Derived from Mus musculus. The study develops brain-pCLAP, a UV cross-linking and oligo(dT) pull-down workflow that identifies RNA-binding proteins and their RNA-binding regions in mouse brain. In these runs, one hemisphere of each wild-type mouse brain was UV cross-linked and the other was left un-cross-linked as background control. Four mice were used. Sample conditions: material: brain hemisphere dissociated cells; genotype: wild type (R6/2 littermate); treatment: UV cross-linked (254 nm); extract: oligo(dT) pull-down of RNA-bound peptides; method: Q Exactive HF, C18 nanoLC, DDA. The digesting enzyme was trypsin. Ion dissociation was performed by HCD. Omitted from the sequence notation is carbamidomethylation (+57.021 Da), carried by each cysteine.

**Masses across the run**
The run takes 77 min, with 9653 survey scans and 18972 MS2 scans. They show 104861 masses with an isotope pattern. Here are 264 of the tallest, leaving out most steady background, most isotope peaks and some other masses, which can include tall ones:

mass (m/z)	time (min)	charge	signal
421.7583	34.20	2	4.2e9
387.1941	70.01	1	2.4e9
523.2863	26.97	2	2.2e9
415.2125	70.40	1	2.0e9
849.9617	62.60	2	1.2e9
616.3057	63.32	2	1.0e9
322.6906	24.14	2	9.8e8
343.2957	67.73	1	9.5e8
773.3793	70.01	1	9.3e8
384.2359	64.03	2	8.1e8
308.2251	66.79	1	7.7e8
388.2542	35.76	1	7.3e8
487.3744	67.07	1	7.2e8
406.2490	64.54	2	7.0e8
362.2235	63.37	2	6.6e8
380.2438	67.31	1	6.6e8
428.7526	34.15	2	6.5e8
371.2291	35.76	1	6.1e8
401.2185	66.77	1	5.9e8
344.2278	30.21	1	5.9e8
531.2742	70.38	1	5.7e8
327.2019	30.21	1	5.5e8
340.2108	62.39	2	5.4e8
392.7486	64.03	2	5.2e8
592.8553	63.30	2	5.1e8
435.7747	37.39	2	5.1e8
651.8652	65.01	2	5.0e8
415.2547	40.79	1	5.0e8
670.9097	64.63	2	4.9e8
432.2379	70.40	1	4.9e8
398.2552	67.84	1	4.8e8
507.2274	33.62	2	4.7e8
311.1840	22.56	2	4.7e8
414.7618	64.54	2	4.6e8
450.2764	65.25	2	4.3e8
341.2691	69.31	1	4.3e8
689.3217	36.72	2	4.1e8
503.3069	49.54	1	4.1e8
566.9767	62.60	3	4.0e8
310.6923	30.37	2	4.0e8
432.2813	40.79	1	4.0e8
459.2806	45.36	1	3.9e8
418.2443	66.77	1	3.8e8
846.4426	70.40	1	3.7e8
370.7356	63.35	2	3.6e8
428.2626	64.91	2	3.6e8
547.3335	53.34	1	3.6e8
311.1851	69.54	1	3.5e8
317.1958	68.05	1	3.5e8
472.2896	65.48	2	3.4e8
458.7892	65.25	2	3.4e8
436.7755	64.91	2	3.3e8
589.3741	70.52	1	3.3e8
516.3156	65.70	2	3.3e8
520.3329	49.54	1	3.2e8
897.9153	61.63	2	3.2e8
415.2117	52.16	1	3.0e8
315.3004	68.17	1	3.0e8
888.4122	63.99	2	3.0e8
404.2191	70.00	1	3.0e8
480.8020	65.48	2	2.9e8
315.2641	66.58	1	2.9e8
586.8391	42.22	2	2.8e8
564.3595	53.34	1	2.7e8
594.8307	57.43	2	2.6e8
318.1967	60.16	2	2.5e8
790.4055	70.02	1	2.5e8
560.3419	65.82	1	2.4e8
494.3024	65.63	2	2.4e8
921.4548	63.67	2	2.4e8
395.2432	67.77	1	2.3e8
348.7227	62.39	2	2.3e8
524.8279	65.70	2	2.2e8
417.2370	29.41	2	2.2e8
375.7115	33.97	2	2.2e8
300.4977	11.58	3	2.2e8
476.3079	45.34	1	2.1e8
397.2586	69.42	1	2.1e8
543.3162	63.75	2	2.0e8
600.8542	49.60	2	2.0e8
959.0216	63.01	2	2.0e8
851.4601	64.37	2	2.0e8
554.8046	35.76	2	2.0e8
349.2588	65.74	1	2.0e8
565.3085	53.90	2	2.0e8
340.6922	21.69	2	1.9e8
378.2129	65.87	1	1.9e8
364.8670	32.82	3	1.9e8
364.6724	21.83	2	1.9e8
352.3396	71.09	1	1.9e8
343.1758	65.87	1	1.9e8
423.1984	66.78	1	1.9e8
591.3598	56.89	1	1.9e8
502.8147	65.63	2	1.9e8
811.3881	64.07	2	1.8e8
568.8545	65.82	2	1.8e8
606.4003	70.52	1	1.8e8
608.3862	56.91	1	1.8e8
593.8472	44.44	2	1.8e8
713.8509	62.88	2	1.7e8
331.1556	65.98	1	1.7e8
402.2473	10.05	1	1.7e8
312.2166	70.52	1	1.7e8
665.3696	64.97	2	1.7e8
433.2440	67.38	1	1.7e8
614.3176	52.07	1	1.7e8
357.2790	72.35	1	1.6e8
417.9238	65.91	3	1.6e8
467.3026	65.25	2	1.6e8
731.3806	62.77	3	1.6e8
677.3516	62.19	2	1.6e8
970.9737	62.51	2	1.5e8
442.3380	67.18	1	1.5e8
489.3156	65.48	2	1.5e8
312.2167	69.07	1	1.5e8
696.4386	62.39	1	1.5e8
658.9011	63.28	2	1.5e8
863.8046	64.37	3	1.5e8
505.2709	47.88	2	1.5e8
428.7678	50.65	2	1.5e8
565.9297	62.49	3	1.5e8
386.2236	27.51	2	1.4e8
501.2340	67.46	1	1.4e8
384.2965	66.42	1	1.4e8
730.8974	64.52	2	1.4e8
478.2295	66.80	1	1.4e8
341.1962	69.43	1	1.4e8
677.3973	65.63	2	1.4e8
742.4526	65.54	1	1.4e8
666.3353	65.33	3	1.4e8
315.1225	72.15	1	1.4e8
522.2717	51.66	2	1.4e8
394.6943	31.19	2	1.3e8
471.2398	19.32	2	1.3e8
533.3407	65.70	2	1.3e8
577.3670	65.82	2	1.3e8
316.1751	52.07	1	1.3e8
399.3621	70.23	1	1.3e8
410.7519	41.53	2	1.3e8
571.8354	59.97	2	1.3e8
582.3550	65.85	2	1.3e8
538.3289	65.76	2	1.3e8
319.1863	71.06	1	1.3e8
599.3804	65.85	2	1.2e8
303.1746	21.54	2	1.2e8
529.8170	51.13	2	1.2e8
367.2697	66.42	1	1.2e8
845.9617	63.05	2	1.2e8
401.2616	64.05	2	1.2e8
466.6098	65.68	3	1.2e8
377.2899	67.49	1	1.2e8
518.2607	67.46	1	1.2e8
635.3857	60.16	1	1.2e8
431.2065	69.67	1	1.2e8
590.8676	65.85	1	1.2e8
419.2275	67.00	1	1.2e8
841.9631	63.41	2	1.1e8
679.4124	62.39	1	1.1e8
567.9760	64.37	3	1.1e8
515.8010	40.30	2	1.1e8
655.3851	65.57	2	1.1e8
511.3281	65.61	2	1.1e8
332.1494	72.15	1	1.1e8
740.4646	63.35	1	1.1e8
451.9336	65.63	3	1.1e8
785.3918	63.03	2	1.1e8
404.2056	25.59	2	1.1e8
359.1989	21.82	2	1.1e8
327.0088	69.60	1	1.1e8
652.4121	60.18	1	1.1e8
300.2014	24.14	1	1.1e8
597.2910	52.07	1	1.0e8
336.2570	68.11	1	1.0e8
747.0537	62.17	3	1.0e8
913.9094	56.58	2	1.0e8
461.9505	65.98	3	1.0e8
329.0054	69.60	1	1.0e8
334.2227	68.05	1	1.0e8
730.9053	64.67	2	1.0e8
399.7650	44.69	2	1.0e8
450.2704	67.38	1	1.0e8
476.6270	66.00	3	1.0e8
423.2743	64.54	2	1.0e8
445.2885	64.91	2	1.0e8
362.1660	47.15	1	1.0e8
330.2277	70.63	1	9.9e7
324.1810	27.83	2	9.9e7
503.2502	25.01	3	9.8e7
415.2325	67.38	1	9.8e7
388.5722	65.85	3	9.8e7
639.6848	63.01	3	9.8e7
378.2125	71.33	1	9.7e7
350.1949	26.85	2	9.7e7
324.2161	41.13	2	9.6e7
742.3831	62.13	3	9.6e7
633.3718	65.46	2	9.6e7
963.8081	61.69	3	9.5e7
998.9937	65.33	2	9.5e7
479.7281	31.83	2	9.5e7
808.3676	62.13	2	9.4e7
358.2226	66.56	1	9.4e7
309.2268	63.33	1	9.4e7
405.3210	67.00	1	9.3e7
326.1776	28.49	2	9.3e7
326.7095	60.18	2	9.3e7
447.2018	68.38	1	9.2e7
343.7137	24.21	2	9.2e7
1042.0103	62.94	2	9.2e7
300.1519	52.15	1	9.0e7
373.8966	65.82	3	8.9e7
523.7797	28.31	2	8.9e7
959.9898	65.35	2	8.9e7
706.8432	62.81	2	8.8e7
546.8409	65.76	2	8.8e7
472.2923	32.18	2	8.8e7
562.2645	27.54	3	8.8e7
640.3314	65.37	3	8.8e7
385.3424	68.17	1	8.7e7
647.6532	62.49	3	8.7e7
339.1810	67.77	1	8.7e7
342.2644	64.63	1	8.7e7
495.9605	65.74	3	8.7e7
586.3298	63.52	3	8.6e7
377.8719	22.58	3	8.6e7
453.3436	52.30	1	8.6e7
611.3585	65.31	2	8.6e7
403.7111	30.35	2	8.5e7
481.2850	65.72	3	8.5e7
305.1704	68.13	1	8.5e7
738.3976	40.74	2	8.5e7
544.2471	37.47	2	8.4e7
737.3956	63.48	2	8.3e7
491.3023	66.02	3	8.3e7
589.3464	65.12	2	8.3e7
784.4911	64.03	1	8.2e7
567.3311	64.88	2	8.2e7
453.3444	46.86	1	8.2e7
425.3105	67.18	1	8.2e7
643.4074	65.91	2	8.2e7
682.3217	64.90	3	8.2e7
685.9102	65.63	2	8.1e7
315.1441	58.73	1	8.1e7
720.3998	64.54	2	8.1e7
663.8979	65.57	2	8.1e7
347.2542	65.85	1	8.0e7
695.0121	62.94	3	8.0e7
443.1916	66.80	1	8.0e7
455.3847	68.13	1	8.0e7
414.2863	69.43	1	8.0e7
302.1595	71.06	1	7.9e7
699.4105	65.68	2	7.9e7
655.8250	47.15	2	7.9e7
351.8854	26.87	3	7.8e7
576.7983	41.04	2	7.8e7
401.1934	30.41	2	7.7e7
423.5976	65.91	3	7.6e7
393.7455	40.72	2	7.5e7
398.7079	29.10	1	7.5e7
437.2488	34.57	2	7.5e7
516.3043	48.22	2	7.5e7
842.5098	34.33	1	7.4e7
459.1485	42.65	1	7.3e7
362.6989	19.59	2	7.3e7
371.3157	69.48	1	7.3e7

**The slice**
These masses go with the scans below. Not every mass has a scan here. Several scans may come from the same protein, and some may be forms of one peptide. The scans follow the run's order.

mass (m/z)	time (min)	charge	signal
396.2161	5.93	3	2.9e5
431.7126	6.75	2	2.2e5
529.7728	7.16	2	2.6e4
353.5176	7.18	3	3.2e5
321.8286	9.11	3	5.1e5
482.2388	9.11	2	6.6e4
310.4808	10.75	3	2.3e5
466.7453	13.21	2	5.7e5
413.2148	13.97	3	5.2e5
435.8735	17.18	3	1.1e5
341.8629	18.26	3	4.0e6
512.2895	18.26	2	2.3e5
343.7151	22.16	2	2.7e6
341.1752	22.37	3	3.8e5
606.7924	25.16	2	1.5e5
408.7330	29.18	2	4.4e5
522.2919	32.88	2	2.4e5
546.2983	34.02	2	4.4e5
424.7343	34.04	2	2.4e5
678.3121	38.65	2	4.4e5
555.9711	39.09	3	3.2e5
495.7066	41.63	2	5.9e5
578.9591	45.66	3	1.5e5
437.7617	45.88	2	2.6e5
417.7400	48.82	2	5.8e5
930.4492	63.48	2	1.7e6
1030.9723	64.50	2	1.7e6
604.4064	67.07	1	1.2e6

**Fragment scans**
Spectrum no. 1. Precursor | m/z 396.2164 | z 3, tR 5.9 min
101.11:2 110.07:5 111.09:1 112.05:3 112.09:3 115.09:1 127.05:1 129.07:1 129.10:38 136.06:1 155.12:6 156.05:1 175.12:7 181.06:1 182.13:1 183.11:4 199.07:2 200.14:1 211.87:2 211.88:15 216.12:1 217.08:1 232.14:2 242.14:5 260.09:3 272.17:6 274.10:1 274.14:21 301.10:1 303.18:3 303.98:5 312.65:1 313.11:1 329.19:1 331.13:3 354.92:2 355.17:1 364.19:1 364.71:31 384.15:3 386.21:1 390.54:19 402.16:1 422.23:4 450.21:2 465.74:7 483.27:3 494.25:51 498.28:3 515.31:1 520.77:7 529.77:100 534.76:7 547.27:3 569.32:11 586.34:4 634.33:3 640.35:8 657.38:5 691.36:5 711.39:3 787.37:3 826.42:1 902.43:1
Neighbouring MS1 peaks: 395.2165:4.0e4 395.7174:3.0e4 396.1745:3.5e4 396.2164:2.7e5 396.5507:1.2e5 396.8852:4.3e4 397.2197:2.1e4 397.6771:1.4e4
Peak identities: 175.12 [y1] | 272.17 [y2] | 515.31 [y4] | 586.34 [y5] | 657.38 [y6] | 329.19 [y6 2+] | 364.71 [y7 2+] | 422.23 [y8 2+] | 465.74 [y9 2+] | 494.25 [y10 2+] | 529.77 [y11 2+] | 200.14 [b2] | 498.28 [y4-NH3] | 569.32 [y5-NH3] | 640.35 [y6-NH3] | 711.39 [y7-NH3] | 826.42 [y8-NH3] | 520.77 [y11-H2O 2+] | 182.13 [b2-H2O] | 183.11 [b2-NH3] | 101.11 [a1] | 390.54 [p-NH3 3+] | 129.07 [internal AG] | 260.09 [internal GSD] | 274.10 [internal SDA] | 331.13 [internal AGSD] | 386.21 [internal AASR] | 112.09 [Imm-R-NH3]
Sequence: KAGSDAAASRPR
Confidence: 0.99
Alternatives: n/a
Protein: Large ribosomal subunit protein eL6 (Rpl6, P47911)

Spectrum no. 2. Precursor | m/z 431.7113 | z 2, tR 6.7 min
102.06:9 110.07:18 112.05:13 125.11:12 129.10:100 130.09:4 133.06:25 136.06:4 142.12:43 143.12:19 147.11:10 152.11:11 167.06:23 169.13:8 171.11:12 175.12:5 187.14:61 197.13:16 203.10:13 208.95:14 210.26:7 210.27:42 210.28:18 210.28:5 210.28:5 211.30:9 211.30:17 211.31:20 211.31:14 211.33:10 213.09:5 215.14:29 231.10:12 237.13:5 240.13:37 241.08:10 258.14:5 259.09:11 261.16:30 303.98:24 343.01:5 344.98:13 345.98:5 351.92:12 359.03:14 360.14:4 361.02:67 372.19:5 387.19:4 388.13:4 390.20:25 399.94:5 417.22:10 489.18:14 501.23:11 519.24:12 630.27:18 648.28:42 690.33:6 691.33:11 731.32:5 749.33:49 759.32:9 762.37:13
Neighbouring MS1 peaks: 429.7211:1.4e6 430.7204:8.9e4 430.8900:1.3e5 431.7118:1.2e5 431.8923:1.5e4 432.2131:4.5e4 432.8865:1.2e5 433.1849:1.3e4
Peak identities: 147.11 [y1] | 261.16 [y2] | 390.20 [y3] | 519.24 [y4] | 648.28 [y5] | 215.14 [b2] | 129.10 [y1-H2O] | 130.09 [y1-NH3] | 372.19 [y3-H2O] | 501.23 [y4-H2O] | 630.27 [y5-H2O] | 197.13 [b2-H2O] | 187.14 [a2] | 388.13 [internal EEE] | 102.06 [Imm-E]
Sequence: TIEEENK
Confidence: 0.95
Alternatives: ITEEENK (0.05)
Protein: Suppression of tumorigenicity 18 protein (St18, Q80TY4) (or a close relative)

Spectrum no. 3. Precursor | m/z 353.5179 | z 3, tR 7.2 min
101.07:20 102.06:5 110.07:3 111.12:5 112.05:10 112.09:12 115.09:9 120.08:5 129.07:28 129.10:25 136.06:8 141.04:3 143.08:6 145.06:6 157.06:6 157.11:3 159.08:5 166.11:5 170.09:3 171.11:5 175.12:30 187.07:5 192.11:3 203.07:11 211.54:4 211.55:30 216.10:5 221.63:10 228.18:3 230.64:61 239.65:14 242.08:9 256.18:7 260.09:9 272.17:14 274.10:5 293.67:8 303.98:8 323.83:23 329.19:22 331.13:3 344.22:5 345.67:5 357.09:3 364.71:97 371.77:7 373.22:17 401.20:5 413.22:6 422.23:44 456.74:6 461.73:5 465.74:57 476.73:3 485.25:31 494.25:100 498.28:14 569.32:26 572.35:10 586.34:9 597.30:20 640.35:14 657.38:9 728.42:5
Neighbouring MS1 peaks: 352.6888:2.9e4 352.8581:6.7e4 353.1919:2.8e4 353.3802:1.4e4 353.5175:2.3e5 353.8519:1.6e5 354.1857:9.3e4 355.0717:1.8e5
Against scan 1, this peptide measures about 128.10 Da lighter. Recurring here: that scan's y2, y5, y6, y6 2+, y7 2+, y8 2+, y9 2+ and y10 2+.
Peak identities: 175.12 [y1] | 272.17 [y2] | 586.34 [y5] | 293.67 [y5 2+] | 657.38 [y6] | 329.19 [y6 2+] | 728.42 [y7] | 364.71 [y7 2+] | 422.23 [y8 2+] | 465.74 [y9 2+] | 494.25 [y10 2+] | 129.07 [b2] | 216.10 [b3] | 331.13 [b4] | 157.11 [y1-H2O] | 498.28 [y4-NH3] | 569.32 [y5-NH3] | 640.35 [y6-NH3] | 413.22 [y8-H2O 2+] | 456.74 [y9-H2O 2+] | 485.25 [y10-H2O 2+] | 101.07 [a2] | 115.09 [internal AA-CO] | 143.08 [internal AA] | 145.06 [internal GS] | 159.08 [internal AS] | 187.07 [internal DA] | 203.07 [internal SD] | 242.08 [internal GSD-H2O] | 260.09 [internal GSD] | 274.10 [internal SDA] | 112.09 [Imm-R-NH3]
Sequence: AGSDAAASRPR
Confidence: 0.99
Alternatives: n/a
Protein: Large ribosomal subunit protein eL6 (Rpl6, P47911)

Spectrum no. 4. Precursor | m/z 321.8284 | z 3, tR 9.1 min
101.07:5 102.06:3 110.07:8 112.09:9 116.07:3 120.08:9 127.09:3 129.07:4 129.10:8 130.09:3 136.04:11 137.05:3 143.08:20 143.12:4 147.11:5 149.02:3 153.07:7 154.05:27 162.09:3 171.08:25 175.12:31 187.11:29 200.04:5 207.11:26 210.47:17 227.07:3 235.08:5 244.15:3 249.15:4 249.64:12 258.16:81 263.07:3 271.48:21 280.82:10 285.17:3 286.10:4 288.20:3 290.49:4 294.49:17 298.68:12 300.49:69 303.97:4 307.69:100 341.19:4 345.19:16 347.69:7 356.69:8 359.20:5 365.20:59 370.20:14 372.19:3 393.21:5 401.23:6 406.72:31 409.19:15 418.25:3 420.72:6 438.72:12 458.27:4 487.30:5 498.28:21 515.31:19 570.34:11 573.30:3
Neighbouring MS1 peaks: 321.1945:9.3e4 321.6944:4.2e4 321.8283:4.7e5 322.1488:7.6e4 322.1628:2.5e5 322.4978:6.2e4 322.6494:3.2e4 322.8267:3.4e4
Peak identities: 175.12 [y1] | 418.25 [y3] | 515.31 [y4] | 258.16 [y4 2+] | 307.69 [y5 2+] | 365.20 [y6 2+] | 438.72 [y7 2+] | 235.08 [b2] | 401.23 [y3-NH3] | 498.28 [y4-NH3] | 249.15 [y4-H2O 2+] | 249.64 [y4-NH3 2+] | 356.69 [y6-NH3 2+] | 406.72 [y7-CH4SO 2+] | 171.08 [b2-CH4SO] | 286.10 [b3-CH4SO] | 300.49 [p-CH4SO 3+] | 263.07 [internal M[Oxidation]D] | 341.19 [internal PSR] | 112.09 [Imm-R-NH3]
Sequence: SM[Oxidation]DVPSRR
Confidence: 0.99
Alternatives: n/a
Protein: U2 snRNP-associated SURP motif-containing protein (U2surp, Q6NV83)

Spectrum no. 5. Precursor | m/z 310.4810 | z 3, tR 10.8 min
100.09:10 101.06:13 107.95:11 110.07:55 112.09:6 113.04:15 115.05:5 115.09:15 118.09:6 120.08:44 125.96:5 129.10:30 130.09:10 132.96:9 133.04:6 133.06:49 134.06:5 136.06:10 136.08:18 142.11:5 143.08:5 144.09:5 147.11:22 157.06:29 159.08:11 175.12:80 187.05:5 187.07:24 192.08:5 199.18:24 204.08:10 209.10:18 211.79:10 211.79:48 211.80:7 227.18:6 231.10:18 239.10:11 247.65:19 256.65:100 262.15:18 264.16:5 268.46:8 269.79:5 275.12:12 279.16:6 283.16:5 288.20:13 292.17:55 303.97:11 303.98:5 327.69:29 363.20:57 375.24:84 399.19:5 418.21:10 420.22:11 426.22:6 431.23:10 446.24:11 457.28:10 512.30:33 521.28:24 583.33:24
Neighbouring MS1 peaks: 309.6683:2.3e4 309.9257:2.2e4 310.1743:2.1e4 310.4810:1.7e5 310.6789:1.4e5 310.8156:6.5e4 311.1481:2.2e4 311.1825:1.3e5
Peak identities: 175.12 [y1] | 288.20 [y2] | 375.24 [y3] | 512.30 [y4] | 256.65 [y4 2+] | 583.33 [y5] | 292.17 [y5 2+] | 327.69 [y6 2+] | 247.65 [y4-H2O 2+] | 283.16 [y5-H2O 2+] | 399.19 [y7-NH3 2+] | 115.09 [internal AA-CO] | 143.08 [internal AA] | 209.10 [internal AH] | 110.07 [Imm-H] | 112.09 [Imm-R-NH3] | 133.04 [Imm-C(cam)]
Sequence: DCAAHSLR
Confidence: 0.99
Alternatives: n/a
Protein: Metabotropic glutamate receptor 2 (Grm2, Q14BI2)

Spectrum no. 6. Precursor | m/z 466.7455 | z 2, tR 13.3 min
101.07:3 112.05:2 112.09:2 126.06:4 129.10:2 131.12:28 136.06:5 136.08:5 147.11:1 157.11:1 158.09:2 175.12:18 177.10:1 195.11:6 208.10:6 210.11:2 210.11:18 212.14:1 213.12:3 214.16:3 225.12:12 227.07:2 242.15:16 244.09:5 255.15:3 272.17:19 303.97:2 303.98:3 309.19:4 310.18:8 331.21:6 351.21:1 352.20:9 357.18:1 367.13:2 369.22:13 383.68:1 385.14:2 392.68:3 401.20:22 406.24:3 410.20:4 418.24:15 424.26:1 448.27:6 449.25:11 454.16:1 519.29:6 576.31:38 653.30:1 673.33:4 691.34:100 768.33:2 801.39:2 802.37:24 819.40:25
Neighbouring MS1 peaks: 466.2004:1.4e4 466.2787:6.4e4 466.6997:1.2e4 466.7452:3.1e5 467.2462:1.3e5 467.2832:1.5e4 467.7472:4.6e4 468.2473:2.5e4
Peak identities: 175.12 [y1] | 331.21 [y3] | 418.24 [y4] | 519.29 [y5] | 576.31 [y6] | 691.34 [y7] | 819.40 [y8] | 410.20 [y8 2+] | 242.15 [b2] | 357.18 [b3] | 157.11 [y1-H2O] | 158.09 [y1-NH3] | 673.33 [y7-H2O] | 801.39 [y8-H2O] | 802.37 [y8-NH3] | 401.20 [y8-H2O 2+] | 225.12 [b2-NH3] | 214.16 [a2] | 244.09 [internal QN[Deamidated]] | 101.07 [Imm-Q] | 112.09 [Imm-R-NH3]
Sequence: IQN[Deamidated]GTSGVR
Confidence: 0.99
Alternatives: n/a
Protein: Heterogeneous nuclear ribonucleoprotein H2 (Hnrnph2, P70333)

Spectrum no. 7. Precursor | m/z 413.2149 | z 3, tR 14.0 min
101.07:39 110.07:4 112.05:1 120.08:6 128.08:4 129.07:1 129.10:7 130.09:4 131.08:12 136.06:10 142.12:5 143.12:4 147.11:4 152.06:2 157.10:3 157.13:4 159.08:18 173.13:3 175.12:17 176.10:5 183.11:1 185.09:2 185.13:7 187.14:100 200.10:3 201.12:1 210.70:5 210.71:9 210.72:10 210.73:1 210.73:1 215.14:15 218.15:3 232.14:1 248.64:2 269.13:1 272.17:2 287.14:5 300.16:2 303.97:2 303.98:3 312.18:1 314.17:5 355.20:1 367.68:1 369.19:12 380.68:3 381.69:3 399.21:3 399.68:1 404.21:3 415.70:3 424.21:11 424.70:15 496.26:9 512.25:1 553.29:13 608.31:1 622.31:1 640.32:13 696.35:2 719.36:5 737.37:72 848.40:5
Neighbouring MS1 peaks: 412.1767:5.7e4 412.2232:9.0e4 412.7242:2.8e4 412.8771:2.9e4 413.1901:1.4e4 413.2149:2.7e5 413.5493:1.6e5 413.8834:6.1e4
Peak identities: 175.12 [y1] | 312.18 [y2] | 399.21 [y3] | 496.26 [y4] | 248.64 [y4 2+] | 553.29 [y5] | 640.32 [y6] | 737.37 [y7] | 369.19 [y7 2+] | 512.25 [y10 2+] | 215.14 [b2] | 622.31 [y6-H2O] | 719.36 [y7-H2O] | 848.40 [y8-NH3] | 424.21 [y8-H2O 2+] | 424.70 [y8-NH3 2+] | 355.20 [b4-H2O] | 187.14 [a2] | 131.08 [internal SA-CO] | 157.10 [internal PS-CO] | 159.08 [internal SA] | 173.13 [internal IS-CO] | 183.11 [internal IS-H2O] | 185.09 [internal PS] | 200.10 [internal AQ] | 201.12 [internal IS] | 269.13 [internal SAQ-H2O] | 287.14 [internal SAQ] | 101.07 [Imm-Q] | 110.07 [Imm-H]
Sequence: TISAQPSGPSHR
Confidence: 0.99
Alternatives: n/a
Protein: Membrane-associated phosphatidylinositol transfer protein 2 (Pitpnm2, Q6ZPQ6)

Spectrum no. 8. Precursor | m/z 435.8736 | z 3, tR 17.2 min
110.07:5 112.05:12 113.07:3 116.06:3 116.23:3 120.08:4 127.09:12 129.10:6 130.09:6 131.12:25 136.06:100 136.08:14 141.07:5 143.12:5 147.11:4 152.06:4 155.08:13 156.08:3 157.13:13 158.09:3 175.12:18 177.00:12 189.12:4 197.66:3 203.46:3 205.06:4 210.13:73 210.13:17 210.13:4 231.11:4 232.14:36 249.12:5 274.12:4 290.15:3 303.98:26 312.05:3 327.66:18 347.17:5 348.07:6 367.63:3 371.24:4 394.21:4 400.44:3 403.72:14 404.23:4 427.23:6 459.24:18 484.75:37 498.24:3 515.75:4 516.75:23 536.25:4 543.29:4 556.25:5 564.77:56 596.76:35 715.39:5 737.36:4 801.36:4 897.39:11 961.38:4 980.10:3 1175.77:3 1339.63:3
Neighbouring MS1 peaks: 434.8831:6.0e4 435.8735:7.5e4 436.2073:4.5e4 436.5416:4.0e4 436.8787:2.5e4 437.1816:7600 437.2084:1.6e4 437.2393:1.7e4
Peak identities: 175.12 [y1] | 232.14 [y2] | 347.17 [y3] | 543.29 [y5] | 459.24 [y8 2+] | 516.75 [y9 2+] | 596.76 [y10 2+] | 274.12 [b2] | 158.09 [y1-NH3] | 427.23 [y8-CH4SO 2+] | 484.75 [y9-CH4SO 2+] | 564.77 [y10-CH4SO 2+]
Sequence: LCDAM[Oxidation]RPVN[Deamidated]GR
Confidence: 0.99
Alternatives: n/a
Protein: Metabotropic glutamate receptor 2 (Grm2, Q14BI2)

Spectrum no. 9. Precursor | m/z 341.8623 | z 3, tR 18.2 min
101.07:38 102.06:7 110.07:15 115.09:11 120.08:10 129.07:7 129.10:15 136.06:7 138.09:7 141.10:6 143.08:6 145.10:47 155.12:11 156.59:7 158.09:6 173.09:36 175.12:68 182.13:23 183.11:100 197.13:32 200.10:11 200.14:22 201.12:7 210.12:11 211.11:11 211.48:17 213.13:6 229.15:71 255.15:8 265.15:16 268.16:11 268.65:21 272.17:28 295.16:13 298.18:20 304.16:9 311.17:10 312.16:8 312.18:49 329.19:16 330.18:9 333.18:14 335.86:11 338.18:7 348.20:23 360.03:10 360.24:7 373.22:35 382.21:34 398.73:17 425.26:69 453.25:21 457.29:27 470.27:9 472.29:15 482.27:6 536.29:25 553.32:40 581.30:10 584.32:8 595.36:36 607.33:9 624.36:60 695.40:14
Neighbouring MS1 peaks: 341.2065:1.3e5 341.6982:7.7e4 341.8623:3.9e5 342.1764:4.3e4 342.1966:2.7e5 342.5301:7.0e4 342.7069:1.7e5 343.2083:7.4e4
Peak identities: 175.12 [y1] | 312.18 [y2] | 156.59 [y2 2+] | 425.26 [y3] | 213.13 [y3 2+] | 553.32 [y4] | 624.36 [y5] | 695.40 [y6] | 348.20 [y6 2+] | 398.73 [y7 2+] | 158.09 [y1-NH3] | 536.29 [y4-NH3] | 268.65 [y4-NH3 2+] | 607.33 [y5-NH3] | 210.12 [b2-H2O] | 211.11 [b2-NH3] | 311.17 [b3-H2O] | 312.16 [b3-NH3] | 382.21 [b4-H2O] | 453.25 [b5-H2O] | 581.30 [b6-H2O] | 101.07 [a1] | 200.14 [a2] | 335.86 [p-H2O 3+] | 115.09 [internal AA-CO] | 143.08 [internal AA] | 145.10 [internal TA-CO] | 173.09 [internal TA] | 183.11 [internal VT-H2O] | 200.10 [internal AQ] | 201.12 [internal VT] | 110.07 [Imm-H]
Sequence: QVTAAQLHR
Confidence: 0.99
Alternatives: n/a
Protein: Large ribosomal subunit protein uL13m (Mrpl13, Q9D1P0)

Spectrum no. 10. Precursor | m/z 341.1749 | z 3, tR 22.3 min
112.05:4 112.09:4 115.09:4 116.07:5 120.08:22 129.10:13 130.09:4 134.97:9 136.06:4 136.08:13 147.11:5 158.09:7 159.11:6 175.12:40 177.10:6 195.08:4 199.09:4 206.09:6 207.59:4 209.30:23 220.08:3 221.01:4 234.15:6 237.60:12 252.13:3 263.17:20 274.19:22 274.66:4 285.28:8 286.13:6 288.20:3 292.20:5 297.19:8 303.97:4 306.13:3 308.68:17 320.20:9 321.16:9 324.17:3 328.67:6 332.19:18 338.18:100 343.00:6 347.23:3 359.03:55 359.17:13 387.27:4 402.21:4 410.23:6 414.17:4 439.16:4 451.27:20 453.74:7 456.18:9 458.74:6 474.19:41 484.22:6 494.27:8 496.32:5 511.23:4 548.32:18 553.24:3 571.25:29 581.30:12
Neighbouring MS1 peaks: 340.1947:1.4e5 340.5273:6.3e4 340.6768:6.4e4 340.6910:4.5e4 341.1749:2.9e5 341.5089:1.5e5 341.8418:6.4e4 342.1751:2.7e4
Peak identities: 175.12 [y1] | 338.18 [y2] | 451.27 [y3] | 548.32 [y4] | 274.66 [y4 2+] | 410.23 [y6 2+] | 453.74 [y7 2+] | 359.17 [b3] | 474.19 [b4] | 237.60 [b4 2+] | 571.25 [b5] | 286.13 [b5 2+] | 158.09 [y1-NH3] | 321.16 [y2-NH3] | 456.18 [b4-H2O] | 553.24 [b5-H2O] | 112.09 [Imm-R-NH3] | 136.08 [Imm-Y]
Sequence: DSRDPLYR
Confidence: 0.99
Alternatives: n/a
Protein: Nuclear receptor coactivator 5 (Ncoa5, Q91W39)

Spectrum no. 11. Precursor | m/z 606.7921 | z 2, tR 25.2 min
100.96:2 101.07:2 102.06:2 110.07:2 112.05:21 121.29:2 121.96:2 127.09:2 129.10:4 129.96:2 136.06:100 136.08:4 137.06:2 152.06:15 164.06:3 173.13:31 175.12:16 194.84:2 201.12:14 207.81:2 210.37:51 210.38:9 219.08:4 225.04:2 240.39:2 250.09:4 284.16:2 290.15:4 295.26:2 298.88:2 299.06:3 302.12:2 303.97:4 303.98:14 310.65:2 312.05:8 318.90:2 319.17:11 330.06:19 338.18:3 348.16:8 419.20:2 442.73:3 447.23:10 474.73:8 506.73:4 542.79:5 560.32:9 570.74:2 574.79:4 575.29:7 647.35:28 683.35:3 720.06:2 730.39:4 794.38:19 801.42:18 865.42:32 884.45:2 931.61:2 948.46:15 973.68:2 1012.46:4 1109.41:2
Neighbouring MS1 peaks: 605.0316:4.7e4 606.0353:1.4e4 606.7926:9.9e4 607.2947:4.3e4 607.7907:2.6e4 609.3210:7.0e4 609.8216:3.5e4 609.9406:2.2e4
Peak identities: 175.12 [y1] | 319.17 [y3] | 447.23 [y4] | 560.32 [y5] | 647.35 [y6] | 794.38 [y7] | 865.42 [y8] | 1012.46 [y9] | 506.73 [y9 2+] | 201.12 [b2] | 348.16 [b3] | 419.20 [b4] | 730.39 [y7-CH4SO] | 801.42 [y8-CH4SO] | 948.46 [y9-CH4SO] | 474.73 [y9-CH4SO 2+] | 284.16 [b3-CH4SO] | 173.13 [a2] | 574.79 [p-CH4SO 2+] | 101.07 [Imm-Q]
Sequence: SLM[Oxidation]AM[Oxidation]SLQGSR
Confidence: 0.99
Alternatives: n/a
Protein: Syntaphilin (Snph, S4R180)

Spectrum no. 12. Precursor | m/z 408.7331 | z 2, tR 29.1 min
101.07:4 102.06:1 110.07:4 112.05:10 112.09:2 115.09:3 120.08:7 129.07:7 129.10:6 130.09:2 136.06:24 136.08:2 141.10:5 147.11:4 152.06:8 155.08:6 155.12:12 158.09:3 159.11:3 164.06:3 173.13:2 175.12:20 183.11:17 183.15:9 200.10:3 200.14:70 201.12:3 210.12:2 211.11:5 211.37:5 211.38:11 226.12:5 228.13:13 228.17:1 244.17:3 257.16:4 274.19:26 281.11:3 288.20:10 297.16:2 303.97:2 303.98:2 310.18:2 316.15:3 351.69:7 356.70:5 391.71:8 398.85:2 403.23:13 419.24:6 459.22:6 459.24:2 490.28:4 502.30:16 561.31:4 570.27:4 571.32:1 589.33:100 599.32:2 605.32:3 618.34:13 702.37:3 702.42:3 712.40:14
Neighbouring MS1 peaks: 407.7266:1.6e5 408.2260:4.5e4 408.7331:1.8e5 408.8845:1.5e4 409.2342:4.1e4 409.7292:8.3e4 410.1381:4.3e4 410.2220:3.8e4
Peak identities: 175.12 [y1] | 274.19 [y2] | 403.23 [y3] | 502.30 [y4] | 589.33 [y5] | 702.42 [y6] | 228.13 [b2] | 158.09 [y1-NH3] | 257.16 [y2-NH3] | 571.32 [y5-H2O] | 210.12 [b2-H2O] | 211.11 [b2-NH3] | 297.16 [b3-H2O] | 200.14 [a2] | 173.13 [internal LS-CO] | 183.11 [internal LS-H2O] | 201.12 [internal LS] | 316.15 [internal SVE] | 102.06 [Imm-E] | 112.09 [Imm-R-NH3]
Sequence: NLSVEVR
Confidence: 0.99
Alternatives: n/a
Protein: Nesprin-1 (Syne1, Q6ZWR6)

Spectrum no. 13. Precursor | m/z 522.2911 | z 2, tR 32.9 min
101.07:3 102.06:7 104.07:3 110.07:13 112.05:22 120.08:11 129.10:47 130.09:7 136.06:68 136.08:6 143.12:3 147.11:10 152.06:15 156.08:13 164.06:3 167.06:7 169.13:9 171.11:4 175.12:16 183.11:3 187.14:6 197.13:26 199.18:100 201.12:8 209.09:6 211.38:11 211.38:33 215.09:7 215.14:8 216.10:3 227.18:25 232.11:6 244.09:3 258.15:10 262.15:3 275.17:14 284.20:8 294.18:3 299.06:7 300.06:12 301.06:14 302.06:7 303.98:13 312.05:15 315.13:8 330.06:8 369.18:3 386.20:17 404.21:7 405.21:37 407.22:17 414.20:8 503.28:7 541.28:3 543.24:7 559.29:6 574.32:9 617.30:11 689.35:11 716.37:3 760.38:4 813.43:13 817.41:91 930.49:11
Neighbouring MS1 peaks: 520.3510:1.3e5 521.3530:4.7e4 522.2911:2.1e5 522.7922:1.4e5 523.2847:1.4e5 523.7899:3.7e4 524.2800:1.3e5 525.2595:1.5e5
Peak identities: 147.11 [y1] | 275.17 [y2] | 404.21 [y3] | 503.28 [y4] | 574.32 [y5] | 689.35 [y6] | 760.38 [y7] | 817.41 [y8] | 930.49 [y9] | 227.18 [b2] | 284.20 [b3] | 129.10 [y1-H2O] | 130.09 [y1-NH3] | 258.15 [y2-NH3] | 386.20 [y3-H2O] | 199.18 [a2] | 244.09 [internal GAD] | 315.13 [internal GADA] | 101.07 [Imm-Q] | 102.06 [Imm-E]
Sequence: LLGADAVEQK
Confidence: 0.99
Alternatives: n/a
Protein: Endothelin-converting enzyme-like 1 (Ecel1, Q9JMI0)

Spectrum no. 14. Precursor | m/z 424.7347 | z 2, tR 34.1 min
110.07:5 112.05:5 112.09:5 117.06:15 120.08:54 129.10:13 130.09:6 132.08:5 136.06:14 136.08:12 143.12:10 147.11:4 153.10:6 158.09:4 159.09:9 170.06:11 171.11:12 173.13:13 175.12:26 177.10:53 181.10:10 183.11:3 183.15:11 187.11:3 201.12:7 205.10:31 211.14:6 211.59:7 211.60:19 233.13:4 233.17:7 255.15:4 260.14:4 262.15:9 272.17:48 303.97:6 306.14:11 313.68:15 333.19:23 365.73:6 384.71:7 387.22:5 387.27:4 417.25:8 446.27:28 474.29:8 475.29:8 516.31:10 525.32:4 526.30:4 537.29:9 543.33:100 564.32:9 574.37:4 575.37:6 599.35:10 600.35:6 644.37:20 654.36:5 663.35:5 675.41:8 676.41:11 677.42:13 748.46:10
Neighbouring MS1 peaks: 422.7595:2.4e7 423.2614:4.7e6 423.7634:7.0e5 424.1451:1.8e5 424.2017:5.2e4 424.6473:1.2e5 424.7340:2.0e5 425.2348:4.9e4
Peak identities: 175.12 [y1] | 262.15 [y2] | 333.19 [y3] | 446.27 [y4] | 543.33 [y5] | 272.17 [y5 2+] | 644.37 [y6] | 205.10 [b2] | 306.14 [b3] | 158.09 [y1-NH3] | 525.32 [y5-H2O] | 526.30 [y5-NH3] | 313.68 [y6-H2O 2+] | 387.22 [y7-H2O 2+] | 177.10 [a2] | 183.15 [internal PL-CO] | 211.14 [internal PL] | 112.09 [Imm-R-NH3] | 120.08 [Imm-F]
Sequence: GFTPLASR
Confidence: 0.99
Alternatives: n/a
Protein: a variant or close relative of CLIP-associating protein 1 (Clasp1, Q80TV8)

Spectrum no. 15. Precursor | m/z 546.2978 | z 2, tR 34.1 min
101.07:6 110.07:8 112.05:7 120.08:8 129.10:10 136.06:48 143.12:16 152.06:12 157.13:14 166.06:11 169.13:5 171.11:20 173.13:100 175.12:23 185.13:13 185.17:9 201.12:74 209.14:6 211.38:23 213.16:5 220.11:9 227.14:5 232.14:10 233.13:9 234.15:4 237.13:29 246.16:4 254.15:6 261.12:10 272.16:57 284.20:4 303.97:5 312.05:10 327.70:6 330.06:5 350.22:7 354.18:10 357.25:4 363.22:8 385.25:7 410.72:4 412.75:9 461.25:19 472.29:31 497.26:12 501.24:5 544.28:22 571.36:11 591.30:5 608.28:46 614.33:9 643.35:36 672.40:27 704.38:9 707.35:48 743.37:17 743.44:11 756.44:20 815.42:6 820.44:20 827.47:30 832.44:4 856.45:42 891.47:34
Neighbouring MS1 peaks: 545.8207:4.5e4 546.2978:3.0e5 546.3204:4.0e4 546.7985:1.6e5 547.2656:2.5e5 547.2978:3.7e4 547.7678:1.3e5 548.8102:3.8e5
Peak identities: 175.12 [y1] | 246.16 [y2] | 461.25 [y4] | 608.28 [y5] | 707.35 [y6] | 354.18 [y6 2+] | 820.44 [y7] | 410.72 [y7 2+] | 891.47 [y8] | 201.12 [b2] | 272.16 [b3] | 385.25 [b4] | 544.28 [y5-CH4SO] | 643.35 [y6-CH4SO] | 756.44 [y7-CH4SO] | 827.47 [y8-CH4SO] | 254.15 [b3-H2O] | 173.13 [a2] | 357.25 [a4] | 157.13 [internal LA-CO] | 185.13 [internal LA] | 185.17 [internal LV-CO] | 213.16 [internal LV] | 284.20 [internal ALV] | 101.07 [Imm-Q]
Sequence: SLALVM[Oxidation]SQAR
Confidence: 0.99
Alternatives: n/a
Protein: PiggyBac transposable element-derived protein 5 (Pgbd5, D3YZI9)
Looks chimeric with: VHIEIGPDGR, charge 2, m/z 546.79; its peaks: 232.14 [y2] | 237.13 [b2] | 350.22 [b3] | 501.24 [y5] | 614.33 [y6] | 743.37 [y7] | 856.45 [y8]

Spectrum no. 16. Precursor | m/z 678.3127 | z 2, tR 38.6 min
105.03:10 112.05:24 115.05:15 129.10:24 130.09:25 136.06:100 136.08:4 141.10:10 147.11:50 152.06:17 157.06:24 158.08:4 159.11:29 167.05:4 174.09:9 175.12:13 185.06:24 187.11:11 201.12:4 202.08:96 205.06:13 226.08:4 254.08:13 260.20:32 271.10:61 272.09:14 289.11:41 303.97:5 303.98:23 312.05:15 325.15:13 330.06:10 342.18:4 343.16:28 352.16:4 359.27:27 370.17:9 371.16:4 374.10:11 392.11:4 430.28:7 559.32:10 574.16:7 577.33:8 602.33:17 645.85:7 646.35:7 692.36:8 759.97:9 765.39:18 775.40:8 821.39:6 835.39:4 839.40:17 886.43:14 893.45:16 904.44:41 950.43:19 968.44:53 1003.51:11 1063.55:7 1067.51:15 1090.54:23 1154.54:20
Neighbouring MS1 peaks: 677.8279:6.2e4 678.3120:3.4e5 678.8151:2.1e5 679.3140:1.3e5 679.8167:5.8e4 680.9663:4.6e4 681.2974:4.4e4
Peak identities: 147.11 [y1] | 260.20 [y2] | 359.27 [y3] | 577.33 [y4] | 692.36 [y5] | 839.40 [y6] | 968.44 [y7] | 1067.51 [y8] | 1154.54 [y9] | 202.08 [b2] | 289.11 [b3] | 129.10 [y1-H2O] | 130.09 [y1-NH3] | 559.32 [y4-H2O] | 775.40 [y6-CH4SO] | 821.39 [y6-H2O] | 904.44 [y7-CH4SO] | 950.43 [y7-H2O] | 1003.51 [y8-CH4SO] | 1090.54 [y9-CH4SO] | 185.06 [b2-NH3] | 271.10 [b3-H2O] | 272.09 [b3-NH3] | 370.17 [b4-H2O] | 371.16 [b4-NH3] | 174.09 [a2] | 159.11 [internal SV-CO] | 187.11 [internal SV] | 374.10 [internal EM[Oxidation]D-H2O] | 392.11 [internal EM[Oxidation]D]
Sequence: SNSVEM[Oxidation]DW[Dioxidation]VLK
Confidence: 0.90
Alternatives: n/a
Protein: Heterogeneous nuclear ribonucleoprotein H2 (Hnrnph2, P70333)

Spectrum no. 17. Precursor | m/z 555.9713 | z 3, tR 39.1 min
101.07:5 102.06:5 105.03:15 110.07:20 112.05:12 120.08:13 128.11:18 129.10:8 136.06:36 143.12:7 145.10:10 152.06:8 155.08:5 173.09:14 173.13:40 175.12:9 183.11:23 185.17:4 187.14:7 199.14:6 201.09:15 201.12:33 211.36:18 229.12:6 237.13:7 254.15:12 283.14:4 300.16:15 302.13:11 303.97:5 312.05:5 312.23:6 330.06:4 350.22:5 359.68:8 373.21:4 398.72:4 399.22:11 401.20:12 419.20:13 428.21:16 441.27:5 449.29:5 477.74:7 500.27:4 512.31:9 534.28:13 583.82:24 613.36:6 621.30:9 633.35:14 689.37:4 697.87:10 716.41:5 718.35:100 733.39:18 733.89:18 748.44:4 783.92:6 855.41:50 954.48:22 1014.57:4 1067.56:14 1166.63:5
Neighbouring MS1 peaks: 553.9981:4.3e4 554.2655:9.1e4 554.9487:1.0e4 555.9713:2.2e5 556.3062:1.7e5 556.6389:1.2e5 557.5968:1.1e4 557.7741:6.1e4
Peak identities: 175.12 [y1] | 621.30 [y7] | 718.35 [y8] | 359.68 [y8 2+] | 855.41 [y9] | 428.21 [y9 2+] | 954.48 [y10] | 477.74 [y10 2+] | 1067.56 [y11] | 534.28 [y11 2+] | 1166.63 [y12] | 583.82 [y12 2+] | 633.35 [y13 2+] | 697.87 [y14 2+] | 733.39 [y15 2+] | 783.92 [y16 2+] | 201.12 [b2] | 401.20 [b4] | 500.27 [b5] | 419.20 [y9-H2O 2+] | 183.11 [b2-H2O] | 254.15 [b3-H2O] | 173.13 [a2] | 373.21 [a4] | 145.10 [internal TA-CO] | 155.08 [internal PG] | 173.09 [internal TA] | 199.14 [internal VV] | 201.09 [internal AE] | 229.12 [internal EV] | 237.13 [internal VH] | 300.16 [internal AEV] | 302.13 [internal TAE] | 312.23 [internal VVL] | 350.22 [internal LVH] | 399.22 [internal AEVV] | 441.27 [internal EVVL] | 449.29 [internal VLVH] | 102.06 [Imm-E] | 110.07 [Imm-H] | 733.89 [y15 2+ M+1]
Sequence: VTAEVVLVHPGGGSTSR
Confidence: 0.99
Alternatives: n/a
Protein: Dolichyl-diphosphooligosaccharide--protein glycosyltransferase subunit 1 (Rpn1, Q91YQ5)

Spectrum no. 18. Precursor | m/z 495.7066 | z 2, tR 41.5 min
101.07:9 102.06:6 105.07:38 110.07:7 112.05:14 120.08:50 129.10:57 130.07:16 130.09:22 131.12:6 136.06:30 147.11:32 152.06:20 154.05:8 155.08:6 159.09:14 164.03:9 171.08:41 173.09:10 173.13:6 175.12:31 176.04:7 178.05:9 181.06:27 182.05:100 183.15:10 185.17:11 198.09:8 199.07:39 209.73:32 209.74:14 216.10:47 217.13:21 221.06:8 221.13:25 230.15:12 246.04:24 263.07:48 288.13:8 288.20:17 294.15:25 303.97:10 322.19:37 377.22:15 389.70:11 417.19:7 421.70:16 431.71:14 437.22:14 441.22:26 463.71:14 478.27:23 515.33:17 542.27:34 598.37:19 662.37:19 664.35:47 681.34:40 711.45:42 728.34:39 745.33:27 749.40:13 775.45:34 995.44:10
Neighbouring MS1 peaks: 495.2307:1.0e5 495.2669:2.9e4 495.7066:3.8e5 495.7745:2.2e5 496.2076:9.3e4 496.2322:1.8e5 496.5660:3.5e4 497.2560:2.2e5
Peak identities: 147.11 [y1] | 294.15 [y2] | 441.22 [y3] | 542.27 [y4] | 728.34 [y5] | 263.07 [b2] | 129.10 [y1-H2O] | 130.09 [y1-NH3] | 230.15 [y2-CH4SO] | 377.22 [y3-CH4SO] | 478.27 [y4-CH4SO] | 664.35 [y5-CH4SO] | 199.07 [b2-CH4SO] | 463.71 [p-CH4SO 2+] | 120.08 [Imm-F] | 159.09 [Imm-W]
Sequence: DM[Oxidation]WTFM[Oxidation]K
Confidence: 0.99
Alternatives: n/a
Protein: Zinc finger CCCH type containing 7B (Zc3h7b, F8VPP8)

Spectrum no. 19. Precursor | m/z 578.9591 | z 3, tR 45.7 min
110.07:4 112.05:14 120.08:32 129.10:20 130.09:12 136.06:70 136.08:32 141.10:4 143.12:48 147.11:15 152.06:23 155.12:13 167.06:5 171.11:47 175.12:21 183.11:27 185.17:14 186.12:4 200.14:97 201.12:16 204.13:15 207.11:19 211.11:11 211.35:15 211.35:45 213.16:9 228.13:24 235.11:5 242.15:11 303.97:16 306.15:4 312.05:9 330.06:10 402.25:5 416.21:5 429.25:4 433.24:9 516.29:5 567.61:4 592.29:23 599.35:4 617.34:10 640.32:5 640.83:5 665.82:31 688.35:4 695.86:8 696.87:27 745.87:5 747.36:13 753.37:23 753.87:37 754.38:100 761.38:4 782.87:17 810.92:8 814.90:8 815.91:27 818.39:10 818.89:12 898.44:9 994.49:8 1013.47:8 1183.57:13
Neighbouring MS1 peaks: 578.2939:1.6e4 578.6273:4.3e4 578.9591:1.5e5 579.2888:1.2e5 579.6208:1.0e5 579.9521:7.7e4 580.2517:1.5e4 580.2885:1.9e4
Peak identities: 147.11 [y1] | 204.13 [y2] | 433.24 [y4] | 761.38 [y7] | 898.44 [y8] | 1013.47 [y9] | 1183.57 [y11] | 592.29 [y11 2+] | 665.82 [y12 2+] | 747.36 [y13 2+] | 782.87 [y14 2+] | 818.39 [y15 2+] | 171.11 [b2] | 242.15 [b3] | 129.10 [y1-H2O] | 130.09 [y1-NH3] | 186.12 [y2-H2O] | 416.21 [y4-NH3] | 143.12 [a2] | 306.15 [internal AAY] | 110.07 [Imm-H] | 120.08 [Imm-F] | 136.08 [Imm-Y] | 818.89 [y15 2+ M+1]
Sequence: VAAYFGLDHNVDQTGK
Confidence: 0.90
Alternatives: n/a
Protein: cAMP-regulated phosphoprotein 21 (Arpp21, Q9DCB4)

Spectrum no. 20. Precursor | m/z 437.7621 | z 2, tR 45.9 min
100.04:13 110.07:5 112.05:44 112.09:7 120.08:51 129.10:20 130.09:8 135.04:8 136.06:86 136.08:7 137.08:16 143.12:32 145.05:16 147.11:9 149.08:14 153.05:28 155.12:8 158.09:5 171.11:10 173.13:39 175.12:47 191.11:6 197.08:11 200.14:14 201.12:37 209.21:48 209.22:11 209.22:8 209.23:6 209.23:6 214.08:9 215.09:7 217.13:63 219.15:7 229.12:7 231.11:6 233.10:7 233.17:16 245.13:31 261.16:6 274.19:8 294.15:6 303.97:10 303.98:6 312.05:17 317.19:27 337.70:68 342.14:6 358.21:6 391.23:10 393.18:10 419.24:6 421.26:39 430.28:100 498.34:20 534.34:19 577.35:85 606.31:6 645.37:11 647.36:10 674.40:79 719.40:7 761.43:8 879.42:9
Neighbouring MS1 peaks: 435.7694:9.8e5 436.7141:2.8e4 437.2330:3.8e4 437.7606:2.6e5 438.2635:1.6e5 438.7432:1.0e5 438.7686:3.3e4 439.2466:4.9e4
Peak identities: 175.12 [y1] | 317.19 [y3] | 430.28 [y4] | 577.35 [y5] | 674.40 [y6] | 337.70 [y6 2+] | 761.43 [y7] | 201.12 [b2] | 158.09 [y1-NH3] | 173.13 [a2] | 217.13 [internal PF-CO] | 233.17 [internal FL-CO] | 245.13 [internal PF] | 261.16 [internal FL] | 358.21 [internal PFL] | 112.09 [Imm-R-NH3] | 120.08 [Imm-F]
Sequence: LSPFLAAR
Confidence: 0.99
Alternatives: n/a
Protein: TBC1 domain family member 24 (Tbc1d24, Q3UUG6)

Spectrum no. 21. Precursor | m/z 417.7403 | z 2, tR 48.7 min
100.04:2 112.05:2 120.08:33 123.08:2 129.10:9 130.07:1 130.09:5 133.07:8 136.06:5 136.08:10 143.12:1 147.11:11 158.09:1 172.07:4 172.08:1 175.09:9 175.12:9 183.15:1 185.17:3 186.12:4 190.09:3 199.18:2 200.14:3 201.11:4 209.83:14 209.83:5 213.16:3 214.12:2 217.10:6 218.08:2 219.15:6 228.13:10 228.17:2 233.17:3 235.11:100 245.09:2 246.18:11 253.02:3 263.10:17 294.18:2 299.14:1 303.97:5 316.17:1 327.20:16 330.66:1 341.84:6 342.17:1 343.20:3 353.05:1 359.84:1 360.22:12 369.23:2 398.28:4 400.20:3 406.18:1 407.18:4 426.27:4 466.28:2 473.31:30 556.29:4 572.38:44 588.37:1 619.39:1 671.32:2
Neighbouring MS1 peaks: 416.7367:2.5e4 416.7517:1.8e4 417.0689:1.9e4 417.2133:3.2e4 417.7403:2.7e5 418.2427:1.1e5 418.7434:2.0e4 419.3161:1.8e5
Peak identities: 147.11 [y1] | 246.18 [y2] | 360.22 [y3] | 473.31 [y4] | 572.38 [y5] | 263.10 [b2] | 129.10 [y1-H2O] | 130.09 [y1-NH3] | 228.17 [y2-H2O] | 343.20 [y3-NH3] | 245.09 [b2-H2O] | 235.11 [a2] | 185.17 [internal VL-CO] | 186.12 [internal NV-CO] | 200.14 [internal LN-CO] | 213.16 [internal VL] | 214.12 [internal NV] | 228.13 [internal LN] | 327.20 [internal VLN] | 426.27 [internal VLNV] | 120.08 [Imm-F]
Sequence: DFVLNVK
Confidence: 0.85
Alternatives: n/a
Protein: Metabotropic glutamate receptor 2 (Grm2, Q14BI2)

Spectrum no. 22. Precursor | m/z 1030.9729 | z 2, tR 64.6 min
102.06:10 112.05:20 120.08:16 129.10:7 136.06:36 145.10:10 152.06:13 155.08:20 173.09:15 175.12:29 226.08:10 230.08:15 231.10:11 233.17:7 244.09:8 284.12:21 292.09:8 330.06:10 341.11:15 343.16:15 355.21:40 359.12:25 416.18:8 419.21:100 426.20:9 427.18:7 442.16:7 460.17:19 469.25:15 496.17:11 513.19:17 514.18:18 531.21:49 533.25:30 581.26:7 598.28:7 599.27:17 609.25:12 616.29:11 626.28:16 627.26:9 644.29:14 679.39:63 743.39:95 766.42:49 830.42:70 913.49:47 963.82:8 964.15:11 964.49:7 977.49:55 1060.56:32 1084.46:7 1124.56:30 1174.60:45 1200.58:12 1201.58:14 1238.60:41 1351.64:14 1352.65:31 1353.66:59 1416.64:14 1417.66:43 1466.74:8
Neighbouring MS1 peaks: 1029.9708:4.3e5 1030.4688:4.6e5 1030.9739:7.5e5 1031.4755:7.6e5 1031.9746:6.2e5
Peak identities: none
Sequence: no reliable match

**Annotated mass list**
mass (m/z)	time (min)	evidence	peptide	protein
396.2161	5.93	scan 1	KAGSDAAASRPR	Rpl6
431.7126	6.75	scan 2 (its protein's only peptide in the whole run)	TIEEENK	St18 (or a close relative) (rests on one peptide)
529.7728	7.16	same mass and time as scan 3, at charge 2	AGSDAAASRPR	Rpl6
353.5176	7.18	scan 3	AGSDAAASRPR	Rpl6
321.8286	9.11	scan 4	SM[Oxidation]DVPSRR	U2surp
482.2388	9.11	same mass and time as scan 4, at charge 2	SM[Oxidation]DVPSRR	U2surp
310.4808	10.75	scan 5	DCAAHSLR	Grm2
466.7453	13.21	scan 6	IQN[Deamidated]GTSGVR	Hnrnph2
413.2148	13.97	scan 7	TISAQPSGPSHR	Pitpnm2
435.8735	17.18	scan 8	LCDAM[Oxidation]RPVN[Deamidated]GR	Grm2
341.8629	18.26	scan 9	QVTAAQLHR	Mrpl13
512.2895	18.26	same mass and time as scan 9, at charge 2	QVTAAQLHR	Mrpl13
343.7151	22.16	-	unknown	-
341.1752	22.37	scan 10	DSRDPLYR	Ncoa5
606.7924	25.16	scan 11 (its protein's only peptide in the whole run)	SLM[Oxidation]AM[Oxidation]SLQGSR	Snph (rests on one peptide)
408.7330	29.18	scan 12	NLSVEVR	Syne1
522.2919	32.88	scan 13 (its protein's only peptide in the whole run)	LLGADAVEQK	Ecel1 (rests on one peptide)
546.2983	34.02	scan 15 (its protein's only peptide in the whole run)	SLALVM[Oxidation]SQAR	Pgbd5 (rests on one peptide)
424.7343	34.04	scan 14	GFTPLASR	a variant or close relative of Clasp1
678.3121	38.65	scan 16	SNSVEM[Oxidation]DW[Dioxidation]VLK	Hnrnph2
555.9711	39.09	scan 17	VTAEVVLVHPGGGSTSR	Rpn1
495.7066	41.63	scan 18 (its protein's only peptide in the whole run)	DM[Oxidation]WTFM[Oxidation]K	Zc3h7b (rests on one peptide)
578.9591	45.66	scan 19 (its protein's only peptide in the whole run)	VAAYFGLDHNVDQTGK	Arpp21 (rests on one peptide)
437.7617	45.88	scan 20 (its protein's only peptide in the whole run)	LSPFLAAR	Tbc1d24 (rests on one peptide)
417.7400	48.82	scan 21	DFVLNVK	Grm2
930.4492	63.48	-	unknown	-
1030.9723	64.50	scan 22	unknown	-
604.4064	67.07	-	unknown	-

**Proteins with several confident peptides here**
- Scans 1 and 3: 2 peptides of Large ribosomal subunit protein eL6 (Rpl6, P47911). These scans cover residues 18-29 of its 296 residues.
- Scans 5, 8 and 21: 3 peptides of Metabotropic glutamate receptor 2 (Grm2, Q14BI2). These scans cover residues 361-368, 406-416 and 421-427 of its 872 residues.
- Scans 6 and 16: 2 peptides of Heterogeneous nuclear ribonucleoprotein H2 (Hnrnph2, P70333). These scans cover residues 36-44 and 88-98 of its 449 residues.